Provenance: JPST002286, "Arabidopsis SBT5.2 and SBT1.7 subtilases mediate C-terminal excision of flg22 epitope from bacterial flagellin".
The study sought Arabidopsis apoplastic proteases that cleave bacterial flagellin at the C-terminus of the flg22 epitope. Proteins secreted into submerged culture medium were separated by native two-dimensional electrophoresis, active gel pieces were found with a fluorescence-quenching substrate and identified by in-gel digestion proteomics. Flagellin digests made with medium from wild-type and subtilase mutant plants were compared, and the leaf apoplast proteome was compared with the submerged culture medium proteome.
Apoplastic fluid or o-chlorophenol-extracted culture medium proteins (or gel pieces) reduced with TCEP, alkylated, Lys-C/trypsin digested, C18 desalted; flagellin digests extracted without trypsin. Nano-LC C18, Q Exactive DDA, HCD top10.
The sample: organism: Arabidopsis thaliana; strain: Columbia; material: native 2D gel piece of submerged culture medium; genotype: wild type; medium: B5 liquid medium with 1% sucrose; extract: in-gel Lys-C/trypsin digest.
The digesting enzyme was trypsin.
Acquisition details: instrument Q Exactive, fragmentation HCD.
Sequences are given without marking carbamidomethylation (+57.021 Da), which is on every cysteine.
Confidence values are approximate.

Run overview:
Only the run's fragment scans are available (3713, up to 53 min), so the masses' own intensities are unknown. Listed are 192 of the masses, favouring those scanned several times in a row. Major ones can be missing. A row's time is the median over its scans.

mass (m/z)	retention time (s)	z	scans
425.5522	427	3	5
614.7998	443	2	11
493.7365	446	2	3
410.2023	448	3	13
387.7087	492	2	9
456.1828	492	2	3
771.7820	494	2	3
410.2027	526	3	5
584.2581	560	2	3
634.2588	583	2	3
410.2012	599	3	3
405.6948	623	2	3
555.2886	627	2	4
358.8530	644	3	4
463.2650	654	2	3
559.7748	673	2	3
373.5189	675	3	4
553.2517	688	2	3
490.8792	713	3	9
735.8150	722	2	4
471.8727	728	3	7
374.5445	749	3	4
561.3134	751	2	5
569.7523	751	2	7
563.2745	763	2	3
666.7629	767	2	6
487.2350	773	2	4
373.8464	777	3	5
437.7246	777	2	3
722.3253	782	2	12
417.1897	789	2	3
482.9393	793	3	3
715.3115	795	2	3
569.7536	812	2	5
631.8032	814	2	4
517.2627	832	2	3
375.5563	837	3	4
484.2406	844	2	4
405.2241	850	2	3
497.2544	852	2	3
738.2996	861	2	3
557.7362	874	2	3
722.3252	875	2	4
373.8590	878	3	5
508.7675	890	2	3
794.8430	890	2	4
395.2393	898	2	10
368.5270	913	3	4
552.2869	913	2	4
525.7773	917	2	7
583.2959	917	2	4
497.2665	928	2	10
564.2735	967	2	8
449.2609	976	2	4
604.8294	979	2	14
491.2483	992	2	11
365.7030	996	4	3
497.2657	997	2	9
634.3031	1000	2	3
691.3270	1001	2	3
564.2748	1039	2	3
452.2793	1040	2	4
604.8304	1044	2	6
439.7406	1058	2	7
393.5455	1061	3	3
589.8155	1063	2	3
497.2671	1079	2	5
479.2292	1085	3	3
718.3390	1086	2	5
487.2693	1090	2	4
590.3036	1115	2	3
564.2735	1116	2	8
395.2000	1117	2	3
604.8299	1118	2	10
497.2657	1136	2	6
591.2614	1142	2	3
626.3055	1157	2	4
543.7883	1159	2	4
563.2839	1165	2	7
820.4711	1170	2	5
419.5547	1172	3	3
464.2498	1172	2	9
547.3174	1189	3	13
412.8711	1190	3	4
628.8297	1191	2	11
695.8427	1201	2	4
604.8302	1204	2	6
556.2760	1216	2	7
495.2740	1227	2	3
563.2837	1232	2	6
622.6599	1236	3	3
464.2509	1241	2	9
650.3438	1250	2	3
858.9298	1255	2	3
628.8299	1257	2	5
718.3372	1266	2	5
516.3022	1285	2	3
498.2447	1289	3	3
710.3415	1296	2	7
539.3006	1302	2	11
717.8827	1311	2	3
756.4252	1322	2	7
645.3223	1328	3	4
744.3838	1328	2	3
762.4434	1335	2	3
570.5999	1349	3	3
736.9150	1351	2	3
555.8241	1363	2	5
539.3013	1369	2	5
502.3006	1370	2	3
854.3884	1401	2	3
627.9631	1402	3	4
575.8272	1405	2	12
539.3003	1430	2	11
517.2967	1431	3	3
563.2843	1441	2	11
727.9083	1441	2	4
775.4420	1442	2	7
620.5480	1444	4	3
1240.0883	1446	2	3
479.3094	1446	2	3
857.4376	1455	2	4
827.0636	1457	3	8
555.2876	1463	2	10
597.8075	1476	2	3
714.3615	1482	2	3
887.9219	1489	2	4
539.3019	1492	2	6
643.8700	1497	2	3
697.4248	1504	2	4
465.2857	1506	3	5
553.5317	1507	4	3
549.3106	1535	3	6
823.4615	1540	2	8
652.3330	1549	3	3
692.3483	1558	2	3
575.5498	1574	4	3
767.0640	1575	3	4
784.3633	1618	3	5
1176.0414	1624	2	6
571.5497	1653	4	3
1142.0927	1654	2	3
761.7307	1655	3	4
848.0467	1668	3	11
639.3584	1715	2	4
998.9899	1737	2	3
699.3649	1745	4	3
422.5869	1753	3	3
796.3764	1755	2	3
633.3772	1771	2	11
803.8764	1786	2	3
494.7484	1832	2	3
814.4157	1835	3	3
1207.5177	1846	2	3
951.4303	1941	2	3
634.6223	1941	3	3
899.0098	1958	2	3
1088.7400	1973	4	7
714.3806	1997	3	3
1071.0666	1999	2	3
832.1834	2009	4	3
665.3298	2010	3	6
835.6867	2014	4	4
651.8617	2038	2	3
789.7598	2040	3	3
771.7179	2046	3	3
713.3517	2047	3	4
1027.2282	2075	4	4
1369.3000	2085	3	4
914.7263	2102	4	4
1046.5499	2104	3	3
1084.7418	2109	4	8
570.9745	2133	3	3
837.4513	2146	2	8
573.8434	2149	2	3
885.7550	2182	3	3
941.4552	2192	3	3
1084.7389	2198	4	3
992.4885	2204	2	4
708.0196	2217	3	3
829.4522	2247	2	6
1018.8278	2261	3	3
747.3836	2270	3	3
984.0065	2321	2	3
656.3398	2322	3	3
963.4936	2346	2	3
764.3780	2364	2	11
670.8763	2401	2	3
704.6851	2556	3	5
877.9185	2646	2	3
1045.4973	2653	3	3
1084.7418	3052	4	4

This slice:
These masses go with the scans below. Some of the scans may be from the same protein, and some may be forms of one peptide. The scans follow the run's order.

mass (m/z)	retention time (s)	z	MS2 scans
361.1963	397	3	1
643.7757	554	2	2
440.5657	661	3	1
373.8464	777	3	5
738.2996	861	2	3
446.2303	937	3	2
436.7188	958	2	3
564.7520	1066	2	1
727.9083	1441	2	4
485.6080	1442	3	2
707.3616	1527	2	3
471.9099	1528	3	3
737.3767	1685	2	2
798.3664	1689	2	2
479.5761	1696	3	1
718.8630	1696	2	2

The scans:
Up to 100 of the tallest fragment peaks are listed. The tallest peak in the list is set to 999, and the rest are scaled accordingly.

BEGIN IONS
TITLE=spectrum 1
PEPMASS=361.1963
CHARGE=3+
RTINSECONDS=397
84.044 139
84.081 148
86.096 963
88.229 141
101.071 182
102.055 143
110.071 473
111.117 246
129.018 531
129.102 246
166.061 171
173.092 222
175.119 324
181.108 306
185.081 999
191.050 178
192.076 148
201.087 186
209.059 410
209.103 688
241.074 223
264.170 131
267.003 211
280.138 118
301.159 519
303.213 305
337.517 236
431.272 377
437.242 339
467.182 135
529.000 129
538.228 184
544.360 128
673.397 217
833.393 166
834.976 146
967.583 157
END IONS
Call: AHAEEIQKR, near certain
Fragment annotation: 86.096 (immonium L/I); 209.103 (b2+); 110.071 (immonium H); 431.272 (y3+); 437.242 (y7++); 175.119 (y1+); 181.108 (a2+); 303.213 (y2+); 337.517 (y8+++); 173.092 (internal AE-CO); 673.397 (y5+); 201.087 (internal AE); 538.228 (b5+); 101.071 (immonium Q); 84.081 (immonium K-NH3); 102.055 (immonium E); 84.044 (immonium E-H2O); 264.170 (y4-NH3++); 544.360 (y4+); 280.138 (b3+)

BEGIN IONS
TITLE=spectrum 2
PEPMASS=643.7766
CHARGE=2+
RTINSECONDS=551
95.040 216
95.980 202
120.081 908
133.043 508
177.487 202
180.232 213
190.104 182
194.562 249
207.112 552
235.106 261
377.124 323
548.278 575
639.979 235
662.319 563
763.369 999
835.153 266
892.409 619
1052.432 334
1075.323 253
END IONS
Call: FSCETNGGSTAR, very likely
Fragment annotation: 763.369 (y8+); 120.081 (immonium F); 892.409 (y9+); 548.278 (y6+); 662.319 (y7+); 207.112 (a2+); 133.043 (immonium C(cam)); 1052.432 (y10+); 377.124 (b3-H2O+); 235.106 (b2+)

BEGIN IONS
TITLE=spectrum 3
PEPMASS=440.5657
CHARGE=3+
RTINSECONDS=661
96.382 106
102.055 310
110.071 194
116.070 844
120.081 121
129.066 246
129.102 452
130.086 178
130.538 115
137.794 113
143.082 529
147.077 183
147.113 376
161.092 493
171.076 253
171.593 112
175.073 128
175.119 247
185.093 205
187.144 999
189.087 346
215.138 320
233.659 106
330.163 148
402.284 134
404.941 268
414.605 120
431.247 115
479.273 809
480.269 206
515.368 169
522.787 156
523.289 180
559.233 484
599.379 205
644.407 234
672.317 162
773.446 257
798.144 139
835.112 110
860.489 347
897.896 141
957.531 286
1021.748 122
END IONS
Call: STSSPSEEIVKR, near certain
Fragment annotation: 479.273 (y8++); 161.092 (a2+); 860.489 (y7+); 189.087 (b2+); 102.055 (immonium E); 957.531 (y8+); 773.446 (y6+); 171.076 (b2-H2O+); 175.119 (y1+); 644.407 (y5+); 523.289 (y9++ isotope); 515.368 (y4+); 522.787 (y9++); 402.284 (y3+)

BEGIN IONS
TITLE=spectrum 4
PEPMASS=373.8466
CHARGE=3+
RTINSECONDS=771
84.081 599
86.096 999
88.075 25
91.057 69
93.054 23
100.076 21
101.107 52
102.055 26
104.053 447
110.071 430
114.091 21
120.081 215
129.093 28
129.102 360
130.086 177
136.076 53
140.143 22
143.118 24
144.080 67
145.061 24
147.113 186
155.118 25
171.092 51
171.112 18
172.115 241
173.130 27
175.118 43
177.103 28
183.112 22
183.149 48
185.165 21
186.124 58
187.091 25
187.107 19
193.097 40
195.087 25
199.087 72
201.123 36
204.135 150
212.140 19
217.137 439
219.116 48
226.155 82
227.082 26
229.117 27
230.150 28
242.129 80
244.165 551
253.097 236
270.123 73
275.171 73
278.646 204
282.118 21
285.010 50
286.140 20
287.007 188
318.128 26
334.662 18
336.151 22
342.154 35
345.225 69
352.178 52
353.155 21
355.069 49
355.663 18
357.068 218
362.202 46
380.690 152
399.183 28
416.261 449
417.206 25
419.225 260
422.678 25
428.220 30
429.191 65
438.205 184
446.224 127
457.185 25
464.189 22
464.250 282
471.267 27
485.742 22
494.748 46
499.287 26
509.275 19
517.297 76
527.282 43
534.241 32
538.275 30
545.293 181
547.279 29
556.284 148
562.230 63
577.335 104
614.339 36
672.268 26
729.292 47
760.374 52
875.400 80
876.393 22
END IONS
Call: unknown
A peptide near this m/z would explain some peaks: M(ox)VIGFHGSAGK/3 at m/z 373.86, with 147.113 (y1+); 204.135 (y2+); 275.171 (y3+); 362.202 (y4+); 419.225 (y5+); 556.284 (y6+); 760.374 (y8+)

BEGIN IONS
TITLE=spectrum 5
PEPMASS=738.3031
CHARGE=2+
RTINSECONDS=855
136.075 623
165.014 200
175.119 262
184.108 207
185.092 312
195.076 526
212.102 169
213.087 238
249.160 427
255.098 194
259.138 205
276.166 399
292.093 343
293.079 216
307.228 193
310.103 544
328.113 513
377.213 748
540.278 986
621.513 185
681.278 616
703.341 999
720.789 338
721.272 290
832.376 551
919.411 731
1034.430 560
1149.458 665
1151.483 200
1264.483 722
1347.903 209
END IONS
Call: NPDDDSEYYTTR, near certain
Fragment annotation: 703.341 (y5+); 540.278 (y4+); 377.213 (y3+); 919.411 (y7+); 1264.483 (y10+); 1149.458 (y9+); 136.075 (immonium Y); 681.278 (y11++); 1034.430 (y8+); 832.376 (y6+); 310.103 (b3-NH3+); 195.076 (b2-NH3+); 328.113 (internal PDD); 276.166 (y2+); 185.092 (internal PD-CO); 175.119 (y1+); 213.087 (internal PD); 184.108 (a2+); 259.138 (y2-NH3+); 212.102 (b2+)

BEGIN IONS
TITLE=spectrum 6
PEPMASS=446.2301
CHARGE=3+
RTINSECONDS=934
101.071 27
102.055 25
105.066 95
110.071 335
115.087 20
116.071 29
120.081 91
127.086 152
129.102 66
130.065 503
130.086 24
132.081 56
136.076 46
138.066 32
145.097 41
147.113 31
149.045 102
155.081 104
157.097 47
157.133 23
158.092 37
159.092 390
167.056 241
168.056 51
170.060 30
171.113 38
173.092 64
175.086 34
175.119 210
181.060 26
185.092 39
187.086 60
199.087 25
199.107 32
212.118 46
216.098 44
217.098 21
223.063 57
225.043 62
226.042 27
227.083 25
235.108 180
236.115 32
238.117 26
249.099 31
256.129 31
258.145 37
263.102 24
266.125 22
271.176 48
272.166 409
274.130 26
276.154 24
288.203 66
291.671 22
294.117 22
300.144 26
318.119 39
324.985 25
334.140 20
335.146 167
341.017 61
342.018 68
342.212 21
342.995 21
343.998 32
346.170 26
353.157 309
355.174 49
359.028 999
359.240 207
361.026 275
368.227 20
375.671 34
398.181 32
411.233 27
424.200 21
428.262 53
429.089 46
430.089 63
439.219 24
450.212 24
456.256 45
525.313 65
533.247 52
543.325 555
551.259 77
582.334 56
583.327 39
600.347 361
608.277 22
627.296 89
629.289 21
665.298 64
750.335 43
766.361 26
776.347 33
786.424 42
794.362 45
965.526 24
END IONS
Call: SQHPTWGPSAIR, near certain
Fragment annotation: 543.325 (y5+); 272.166 (y5++); 159.092 (immonium W); 600.347 (y6+); 110.071 (immonium H); 353.157 (b3+); 175.119 (y1+); 359.240 (y3+); 335.146 (b3-H2O+); 127.086 (internal GP-CO); 155.081 (internal GP); 551.259 (b5+); 288.203 (y2+); 525.313 (y5-H2O+); 582.334 (y6-H2O+); 428.262 (y4-H2O+); 533.247 (b5-H2O+); 271.176 (y2-NH3+); 157.097 (internal PS-CO); 794.362 (b7+); 216.098 (b2+); 786.424 (y7+); 185.092 (internal PS); 171.113 (internal PT-CO); 158.092 (y1-NH3+); 776.347 (b7-H2O+); 199.107 (internal PT); 256.129 (internal PSA); 101.071 (immonium Q); 766.361 (a7+); 238.117 (internal PSA-H2O); 450.212 (b4+); 291.671 (y6-H2O++); 266.125 (internal QH); 217.098 (b4-NH3++); 342.212 (y3-NH3+)

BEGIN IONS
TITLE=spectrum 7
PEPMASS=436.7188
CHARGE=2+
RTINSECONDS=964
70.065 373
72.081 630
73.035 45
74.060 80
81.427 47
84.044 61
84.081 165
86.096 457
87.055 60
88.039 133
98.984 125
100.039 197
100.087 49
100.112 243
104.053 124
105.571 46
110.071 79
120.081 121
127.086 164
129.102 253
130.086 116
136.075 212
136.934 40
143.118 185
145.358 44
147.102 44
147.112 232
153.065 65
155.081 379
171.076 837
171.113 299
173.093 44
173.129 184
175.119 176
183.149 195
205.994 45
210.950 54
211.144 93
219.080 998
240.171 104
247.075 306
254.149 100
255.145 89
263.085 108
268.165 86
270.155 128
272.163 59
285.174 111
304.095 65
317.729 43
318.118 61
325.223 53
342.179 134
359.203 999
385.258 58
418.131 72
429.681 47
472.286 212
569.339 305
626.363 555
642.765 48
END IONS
Call: DMGPIPSR, near certain
Fragment annotation: 359.203 (y3+); 219.080 (a2+); 626.363 (y6+); 86.096 (immonium L/I); 155.081 (internal GP); 70.065 (immonium P); 247.075 (b2+); 569.339 (y5+); 472.286 (y4+); 183.149 (internal PI-CO); 175.119 (y1+); 127.086 (internal GP-CO); 342.179 (y3-NH3+); 88.039 (a1+); 104.053 (immonium M); 285.174 (y5++); 211.144 (internal PI); 268.165 (internal GPI); 304.095 (b3+)

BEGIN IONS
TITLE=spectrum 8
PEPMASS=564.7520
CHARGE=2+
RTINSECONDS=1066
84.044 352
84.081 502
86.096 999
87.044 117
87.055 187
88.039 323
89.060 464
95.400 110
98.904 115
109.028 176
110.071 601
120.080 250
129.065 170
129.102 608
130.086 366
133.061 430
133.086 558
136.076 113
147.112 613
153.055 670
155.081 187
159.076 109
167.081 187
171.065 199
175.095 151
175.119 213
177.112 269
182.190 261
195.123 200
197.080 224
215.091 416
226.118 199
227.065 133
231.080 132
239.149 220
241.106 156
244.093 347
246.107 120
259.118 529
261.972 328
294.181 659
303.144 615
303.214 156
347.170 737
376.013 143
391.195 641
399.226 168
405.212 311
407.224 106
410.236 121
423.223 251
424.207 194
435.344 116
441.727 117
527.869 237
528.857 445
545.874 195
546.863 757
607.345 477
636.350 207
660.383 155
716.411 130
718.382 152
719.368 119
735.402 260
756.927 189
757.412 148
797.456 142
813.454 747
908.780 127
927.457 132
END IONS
Call: none found

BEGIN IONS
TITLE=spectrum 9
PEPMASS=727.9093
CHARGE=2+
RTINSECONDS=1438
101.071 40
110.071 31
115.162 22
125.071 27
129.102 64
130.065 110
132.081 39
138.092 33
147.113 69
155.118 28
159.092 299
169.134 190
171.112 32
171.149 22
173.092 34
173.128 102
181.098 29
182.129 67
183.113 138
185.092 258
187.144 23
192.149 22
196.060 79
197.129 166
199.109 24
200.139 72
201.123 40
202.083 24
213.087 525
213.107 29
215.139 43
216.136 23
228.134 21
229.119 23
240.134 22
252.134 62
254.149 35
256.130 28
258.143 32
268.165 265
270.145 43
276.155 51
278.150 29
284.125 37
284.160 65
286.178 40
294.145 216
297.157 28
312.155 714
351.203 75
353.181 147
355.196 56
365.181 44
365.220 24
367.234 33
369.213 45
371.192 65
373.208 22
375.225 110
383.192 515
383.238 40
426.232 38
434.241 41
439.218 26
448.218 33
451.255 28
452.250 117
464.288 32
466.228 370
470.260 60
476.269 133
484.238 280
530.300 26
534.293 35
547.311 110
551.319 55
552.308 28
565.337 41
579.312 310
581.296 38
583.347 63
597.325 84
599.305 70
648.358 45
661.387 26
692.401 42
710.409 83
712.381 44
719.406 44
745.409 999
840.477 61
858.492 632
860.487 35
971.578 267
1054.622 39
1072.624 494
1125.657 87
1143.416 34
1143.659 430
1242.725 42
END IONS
Call: DPVATILPTATVEK, near certain
Fragment annotation: 745.409 (y7+); 312.155 (b3+); 858.492 (y8+); 213.087 (b2+); 383.192 (b4+); 1072.624 (y10+); 1143.659 (y11+); 466.228 (b5-H2O+); 579.312 (b6-H2O+); 484.238 (b5+); 971.578 (y9+); 268.165 (internal PVA); 185.092 (a2+); 294.145 (b3-H2O+); 169.134 (internal PV-CO); 197.129 (internal PV); 183.113 (internal TV-H2O); 476.269 (y4+); 547.311 (y5+); 375.225 (y3+); 173.128 (internal TV-CO); 1125.657 (y11-H2O+); 597.325 (b6+); 710.409 (b7+); 599.305 (internal PTATVE); 147.113 (y1+); 284.160 (a3+); 371.192 (internal PTAT); 129.102 (y1-H2O+); 252.134 (internal PTA-H2O); 840.477 (y8-H2O+); 470.260 (internal PTATV); 355.196 (a4+); 276.155 (y2+); 369.213 (internal PVAT); 648.358 (y6+); 365.181 (b4-H2O+); 215.139 (internal TI); 270.145 (internal PTA); 692.401 (b7-H2O+); 1242.725 (y12+); 201.123 (internal TV); 286.178 (internal ATI); 1054.622 (y10-H2O+); 173.092 (internal AT); 258.143 (y2-H2O+); 171.112 (internal VA); 181.098 (internal PT-H2O); 661.387 (y13-H2O++); 199.109 (internal PT); 187.144 (internal TI-CO); 229.119 (internal VE); 373.208 (y7++)

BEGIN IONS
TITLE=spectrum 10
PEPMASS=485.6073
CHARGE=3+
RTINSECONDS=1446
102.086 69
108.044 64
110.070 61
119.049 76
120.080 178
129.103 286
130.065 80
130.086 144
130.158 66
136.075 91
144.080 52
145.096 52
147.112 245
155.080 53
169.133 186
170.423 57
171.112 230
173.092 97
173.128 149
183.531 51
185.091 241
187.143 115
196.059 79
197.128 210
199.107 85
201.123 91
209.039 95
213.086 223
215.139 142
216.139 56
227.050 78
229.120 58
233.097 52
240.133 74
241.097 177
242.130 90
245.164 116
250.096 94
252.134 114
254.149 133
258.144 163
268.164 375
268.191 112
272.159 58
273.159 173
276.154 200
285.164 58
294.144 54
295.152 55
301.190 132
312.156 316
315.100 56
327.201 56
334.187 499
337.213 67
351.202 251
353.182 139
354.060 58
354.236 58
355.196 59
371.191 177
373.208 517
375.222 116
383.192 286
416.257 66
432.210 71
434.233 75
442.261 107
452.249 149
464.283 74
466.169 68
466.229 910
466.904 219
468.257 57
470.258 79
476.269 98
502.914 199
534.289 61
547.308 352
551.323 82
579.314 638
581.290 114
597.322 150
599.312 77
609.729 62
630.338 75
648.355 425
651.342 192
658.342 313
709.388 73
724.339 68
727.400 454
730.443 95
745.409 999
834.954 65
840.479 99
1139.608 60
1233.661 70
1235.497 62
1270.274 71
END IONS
The same neutral mass as scan 9, in a different charge state and at about the same time. The peaks in common include that scan's y1+, y2+, y3+, y4+, y5+, y6+, y7+ and y7++.
Call: DPVATILPTATVEK, near certain
Fragment annotation: 745.409 (y7+); 466.229 (b5-H2O+); 579.314 (b6-H2O+); 373.208 (y7++); 727.400 (y7-H2O+); 648.355 (y6+); 268.164 (internal PVA); 547.308 (y5+); 312.156 (b3+); 129.103 (y1-H2O+); 383.192 (b4+); 147.112 (y1+); 185.091 (a2+); 171.112 (internal VA); 213.086 (b2+); 197.128 (internal PV); 276.154 (y2+); 169.133 (internal PV-CO); 371.191 (internal PTAT); 258.144 (y2-H2O+); 597.322 (b6+); 173.128 (internal TV-CO); 130.086 (y1-NH3+); 215.139 (internal TI); 254.149 (internal VAT-H2O); 375.222 (y3+); 187.143 (internal TI-CO); 840.479 (y8-H2O+); 476.269 (y4+); 173.092 (internal AT); 201.123 (internal TV); 199.107 (internal PT); 470.258 (internal PTATV); 630.338 (y6-H2O+); 355.196 (a4+); 229.120 (internal VE); 272.159 (internal VAT); 294.144 (b3-H2O+); 155.080 (internal AT-H2O); 145.096 (internal AT-CO)

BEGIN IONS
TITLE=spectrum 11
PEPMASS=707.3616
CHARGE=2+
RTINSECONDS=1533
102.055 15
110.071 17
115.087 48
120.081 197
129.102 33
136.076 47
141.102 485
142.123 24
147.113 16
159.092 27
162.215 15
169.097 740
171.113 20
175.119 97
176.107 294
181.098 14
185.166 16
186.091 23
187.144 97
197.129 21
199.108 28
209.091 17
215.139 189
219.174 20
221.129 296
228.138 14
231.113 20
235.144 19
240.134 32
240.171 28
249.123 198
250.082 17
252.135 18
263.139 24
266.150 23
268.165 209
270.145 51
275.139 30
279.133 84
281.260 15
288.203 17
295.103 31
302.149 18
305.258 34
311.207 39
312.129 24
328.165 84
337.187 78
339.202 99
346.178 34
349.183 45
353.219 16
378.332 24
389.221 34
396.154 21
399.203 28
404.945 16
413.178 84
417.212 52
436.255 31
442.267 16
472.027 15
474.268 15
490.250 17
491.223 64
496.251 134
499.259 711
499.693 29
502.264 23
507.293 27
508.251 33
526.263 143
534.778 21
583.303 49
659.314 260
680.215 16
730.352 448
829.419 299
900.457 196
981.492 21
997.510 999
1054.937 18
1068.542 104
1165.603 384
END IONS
Call: FTPAPAVAYFSSR, near certain
Fragment annotation: 997.510 (y9+); 169.097 (internal PA); 499.259 (y9++); 141.102 (internal PA-CO); 730.352 (y6+); 1165.603 (y11+); 829.419 (y7+); 221.129 (a2+); 659.314 (y5+); 268.165 (internal PAV); 249.123 (b2+); 120.081 (immonium F); 900.457 (y8+); 526.263 (y10-NH3++); 496.251 (y4+); 1068.542 (y10+); 339.202 (internal APAV); 175.119 (y1+); 328.165 (b3-H2O+); 337.187 (internal PAPA); 417.212 (b4+); 270.145 (internal TPA); 583.303 (y11++); 136.076 (immonium Y); 349.183 (y3+); 389.221 (a4+); 346.178 (b3+); 240.134 (internal APA); 436.255 (internal PAPAV); 199.108 (internal TP); 399.203 (b4-H2O+); 507.293 (internal PAPAVA); 266.150 (internal PAP); 502.264 (internal PAVAY); 534.778 (y10++); 231.113 (b2-H2O+); 171.113 (internal AV); 252.135 (internal TPA-H2O); 490.250 (y9-H2O++); 181.098 (internal TP-H2O)

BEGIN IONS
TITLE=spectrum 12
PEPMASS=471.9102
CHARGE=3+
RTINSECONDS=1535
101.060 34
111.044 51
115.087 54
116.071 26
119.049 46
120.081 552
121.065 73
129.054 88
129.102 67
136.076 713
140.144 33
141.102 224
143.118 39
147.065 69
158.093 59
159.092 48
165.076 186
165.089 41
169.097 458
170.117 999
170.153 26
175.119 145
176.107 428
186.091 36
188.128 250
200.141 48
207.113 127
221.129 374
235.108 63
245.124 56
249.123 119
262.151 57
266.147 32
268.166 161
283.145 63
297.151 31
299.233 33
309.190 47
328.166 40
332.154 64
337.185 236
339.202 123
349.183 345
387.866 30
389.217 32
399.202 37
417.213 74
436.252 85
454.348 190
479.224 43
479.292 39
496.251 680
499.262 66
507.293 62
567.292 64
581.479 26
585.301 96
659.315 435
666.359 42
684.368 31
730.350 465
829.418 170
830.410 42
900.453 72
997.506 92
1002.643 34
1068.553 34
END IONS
The same neutral mass as scan 11, in a different charge state and at about the same time. Shared peaks include that scan's y4+, y5+, y6+, y7+, y8+, y9+, y9++ and y10+.
Call: FTPAPAVAYFSSR, near certain
Fragment annotation: 136.076 (immonium Y); 496.251 (y4+); 120.081 (immonium F); 730.350 (y6+); 169.097 (internal PA); 659.315 (y5+); 221.129 (a2+); 349.183 (y3+); 337.185 (internal PAPA); 141.102 (internal PA-CO); 829.418 (y7+); 268.166 (internal PAV); 175.119 (y1+); 207.113 (internal AY-CO); 339.202 (internal APAV); 249.123 (b2+); 585.301 (b6+); 997.506 (y9+); 436.252 (internal PAPAV); 417.213 (b4+); 900.453 (y8+); 499.262 (y9++); 567.292 (b6-H2O+); 332.154 (y3-NH3+); 235.108 (internal AY); 507.293 (internal PAPAVA); 158.093 (y1-NH3+); 262.151 (y2+); 245.124 (y2-NH3+); 479.224 (y4-NH3+); 666.359 (b7-H2O+); 328.166 (b3-H2O+); 399.202 (b4-H2O+); 1068.553 (y10+); 389.217 (a4+); 266.147 (internal PAP); 684.368 (b7+)

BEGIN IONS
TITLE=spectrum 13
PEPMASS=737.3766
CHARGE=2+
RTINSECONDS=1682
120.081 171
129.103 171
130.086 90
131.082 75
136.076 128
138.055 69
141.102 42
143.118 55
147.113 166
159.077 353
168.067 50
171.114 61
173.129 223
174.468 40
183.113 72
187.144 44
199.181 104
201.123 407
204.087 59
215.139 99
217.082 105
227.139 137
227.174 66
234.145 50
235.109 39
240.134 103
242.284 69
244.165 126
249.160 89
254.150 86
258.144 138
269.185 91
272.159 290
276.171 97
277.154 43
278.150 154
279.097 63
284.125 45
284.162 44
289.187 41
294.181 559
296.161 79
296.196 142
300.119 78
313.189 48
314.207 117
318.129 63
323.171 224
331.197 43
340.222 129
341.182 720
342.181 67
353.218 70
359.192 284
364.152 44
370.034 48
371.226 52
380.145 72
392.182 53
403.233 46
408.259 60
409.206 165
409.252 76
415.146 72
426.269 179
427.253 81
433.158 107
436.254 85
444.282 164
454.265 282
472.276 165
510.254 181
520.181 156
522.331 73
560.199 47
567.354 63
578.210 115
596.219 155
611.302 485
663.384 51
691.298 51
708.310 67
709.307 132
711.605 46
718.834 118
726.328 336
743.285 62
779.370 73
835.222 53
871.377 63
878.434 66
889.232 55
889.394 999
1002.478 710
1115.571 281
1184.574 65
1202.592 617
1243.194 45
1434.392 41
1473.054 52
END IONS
Call: TGISLIYDTTDFK, near certain
Fragment annotation: 889.394 (y7+); 341.182 (b4-H2O+); 1002.478 (y8+); 1202.592 (y10+); 294.181 (y2+); 611.302 (y5+); 201.123 (internal IS); 159.077 (b2+); 726.328 (y6+); 272.159 (b3+); 359.192 (b4+); 454.265 (b5-H2O+); 1115.571 (y9+); 173.129 (internal IS-CO); 510.254 (y4+); 129.103 (y1-H2O+); 120.081 (immonium F); 147.113 (y1+); 472.276 (b5+); 409.206 (y3+); 444.282 (a5+); 296.196 (internal ISL-H2O); 258.144 (internal GIS); 709.307 (y6-NH3+); 136.076 (immonium Y); 244.165 (a3+); 314.207 (internal ISL); 433.158 (internal DTTD); 217.082 (internal DT); 199.181 (internal LI-CO); 240.134 (internal GIS-H2O); 276.171 (y2-H2O+); 130.086 (y1-NH3+); 254.150 (b3-H2O+); 300.119 (internal DTT-H2O); 131.082 (a2+); 380.145 (internal YDT); 183.113 (internal IS-H2O); 227.174 (internal LI); 1184.574 (y10-H2O+); 871.377 (y7-H2O+); 318.129 (internal DTT); 279.097 (internal YD); 567.354 (b6-H2O+); 392.182 (y3-NH3+); 371.226 (internal GISL); 364.152 (internal TDF); 277.154 (y2-NH3+); 331.197 (a4+)
Another precursor seems to contribute: LGEHNIDVLEGNEQFINAAK/3 at m/z 737.71, with 171.114 (b2+); 289.187 (y3+); 663.384 (y6+); 779.370 (b7+); 878.434 (b8+)

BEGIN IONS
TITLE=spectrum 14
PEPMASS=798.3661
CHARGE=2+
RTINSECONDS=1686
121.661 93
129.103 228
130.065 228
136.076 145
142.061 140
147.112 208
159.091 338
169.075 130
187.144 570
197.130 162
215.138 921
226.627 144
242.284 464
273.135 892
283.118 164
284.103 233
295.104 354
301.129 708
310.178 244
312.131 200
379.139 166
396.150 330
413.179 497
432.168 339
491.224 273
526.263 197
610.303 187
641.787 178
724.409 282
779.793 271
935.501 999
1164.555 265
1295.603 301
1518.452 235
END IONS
Call: NWMNDPNGPLFYK, near certain
Fragment annotation: 935.501 (y8+); 273.135 (a2+); 301.129 (b2+); 432.168 (b3+); 159.091 (immonium W); 1295.603 (y11+); 724.409 (y6+); 1164.555 (y10+); 310.178 (y2+); 284.103 (b2-NH3+); 129.103 (y1-H2O+); 147.112 (y1+); 283.118 (b2-H2O+); 136.076 (immonium Y)

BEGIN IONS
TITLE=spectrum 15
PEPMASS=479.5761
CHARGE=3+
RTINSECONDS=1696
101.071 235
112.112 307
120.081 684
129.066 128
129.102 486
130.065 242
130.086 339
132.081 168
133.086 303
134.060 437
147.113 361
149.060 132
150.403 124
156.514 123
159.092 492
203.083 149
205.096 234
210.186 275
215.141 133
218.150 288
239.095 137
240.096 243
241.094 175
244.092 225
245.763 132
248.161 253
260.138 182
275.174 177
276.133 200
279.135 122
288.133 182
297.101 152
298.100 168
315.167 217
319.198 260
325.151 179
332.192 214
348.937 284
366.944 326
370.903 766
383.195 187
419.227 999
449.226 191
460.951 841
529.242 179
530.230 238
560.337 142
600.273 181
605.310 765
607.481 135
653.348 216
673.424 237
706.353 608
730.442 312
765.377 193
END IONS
Call: QDVFGALTWSNAK, near certain
Fragment annotation: 419.227 (y4+); 605.310 (y5+); 120.081 (immonium F); 706.353 (y6+); 159.092 (immonium W); 129.102 (y1-H2O+); 147.113 (y1+); 130.086 (y1-NH3+); 218.150 (y2+); 530.230 (b5-NH3+); 101.071 (a1+); 244.092 (b2+); 315.167 (a3+); 332.192 (y3+); 276.133 (internal FGA); 600.273 (b6-H2O+); 529.242 (b5-H2O+); 325.151 (b3-H2O+)

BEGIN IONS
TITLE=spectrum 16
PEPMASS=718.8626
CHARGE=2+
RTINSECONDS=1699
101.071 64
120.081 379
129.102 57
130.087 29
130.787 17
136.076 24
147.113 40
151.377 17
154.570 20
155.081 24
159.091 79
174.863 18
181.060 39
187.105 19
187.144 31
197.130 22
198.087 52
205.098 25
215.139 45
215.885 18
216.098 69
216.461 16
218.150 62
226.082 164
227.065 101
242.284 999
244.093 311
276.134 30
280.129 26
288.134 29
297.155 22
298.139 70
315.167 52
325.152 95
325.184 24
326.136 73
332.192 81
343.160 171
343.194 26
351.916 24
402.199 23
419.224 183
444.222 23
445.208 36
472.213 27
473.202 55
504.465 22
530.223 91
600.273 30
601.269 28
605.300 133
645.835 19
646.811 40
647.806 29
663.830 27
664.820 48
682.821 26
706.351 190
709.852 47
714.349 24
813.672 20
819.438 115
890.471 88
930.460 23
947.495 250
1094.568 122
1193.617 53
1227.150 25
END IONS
The same neutral mass as scan 15, in a different charge state and at about the same time. Recurring here: scan 15's b2+, y1+, y2+, y3+, y4+, y5+ and y6+.
Call: QDVFGALTWSNAK, near certain
Fragment annotation: 120.081 (immonium F); 244.093 (b2+); 947.495 (y9+); 706.351 (y6+); 419.224 (y4+); 343.160 (b3+); 226.082 (b2-H2O+); 605.300 (y5+); 1094.568 (y10+); 819.438 (y7+); 227.065 (b2-NH3+); 325.152 (b3-H2O+); 530.223 (b5-NH3+); 890.471 (y8+); 332.192 (y3+); 159.091 (immonium W); 326.136 (b3-NH3+); 216.098 (a2+); 101.071 (a1+); 218.150 (y2+); 129.102 (y1-H2O+); 473.202 (b4-NH3+); 1193.617 (y11+); 315.167 (a3+); 709.852 (precursor-H2O++); 215.139 (internal LT); 147.113 (y1+); 187.144 (internal LT-CO); 600.273 (b6-H2O+); 276.134 (internal FGA); 288.134 (internal TW); 130.087 (y1-NH3+); 601.269 (b6-NH3+); 472.213 (b4-H2O+); 343.194 (internal GALT); 205.098 (internal FG); 714.349 (b7-NH3+); 930.460 (y9-NH3+); 402.199 (y4-NH3+); 197.130 (internal LT-H2O); 645.835 (y12-H2O++)

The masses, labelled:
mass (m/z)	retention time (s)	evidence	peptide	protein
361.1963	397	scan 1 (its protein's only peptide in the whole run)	AHAEEIQKR	GGT3 (rests on one peptide)
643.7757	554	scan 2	FSCETNGGSTAR	BFRUCT3
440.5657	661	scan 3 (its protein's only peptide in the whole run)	STSSPSEEIVKR	BGLU25 (rests on one peptide)
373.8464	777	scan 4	unassigned	-
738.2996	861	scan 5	NPDDDSEYYTTR	CRSP
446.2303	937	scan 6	SQHPTWGPSAIR	CRSP
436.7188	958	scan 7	DMGPIPSR	CRSP
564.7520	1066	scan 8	unassigned	-
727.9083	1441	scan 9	DPVATILPTATVEK	CRSP
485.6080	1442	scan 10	DPVATILPTATVEK	CRSP
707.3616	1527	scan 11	FTPAPAVAYFSSR	CRSP
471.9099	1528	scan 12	FTPAPAVAYFSSR	CRSP
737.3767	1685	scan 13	TGISLIYDTTDFK	BFRUCT3
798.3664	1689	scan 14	NWMNDPNGPLFYK	BFRUCT3 (or a close relative)
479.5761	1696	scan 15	QDVFGALTWSNAK	CRSP
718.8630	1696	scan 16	QDVFGALTWSNAK	CRSP

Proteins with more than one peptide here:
- Scans 2, 13 and 14: 3 peptides of Acid beta-fructofuranosidase 3, vacuolar (BFRUCT3, Q43348, Arabidopsis thaliana). These scans cover residues 116-128, 267-279 and 492-503 of its 648 residues. 1 of the peptides could also come from a close relative.
- Scans 5, 6, 7, 9, 10, 11, 12, 15 and 16: 6 peptides of CO(2)-response secreted protease (CRSP, Q9LNU1, Arabidopsis thaliana). These scans cover residues 159-166, 194-205, 471-497, 561-572 and 740-752 of its 769 residues.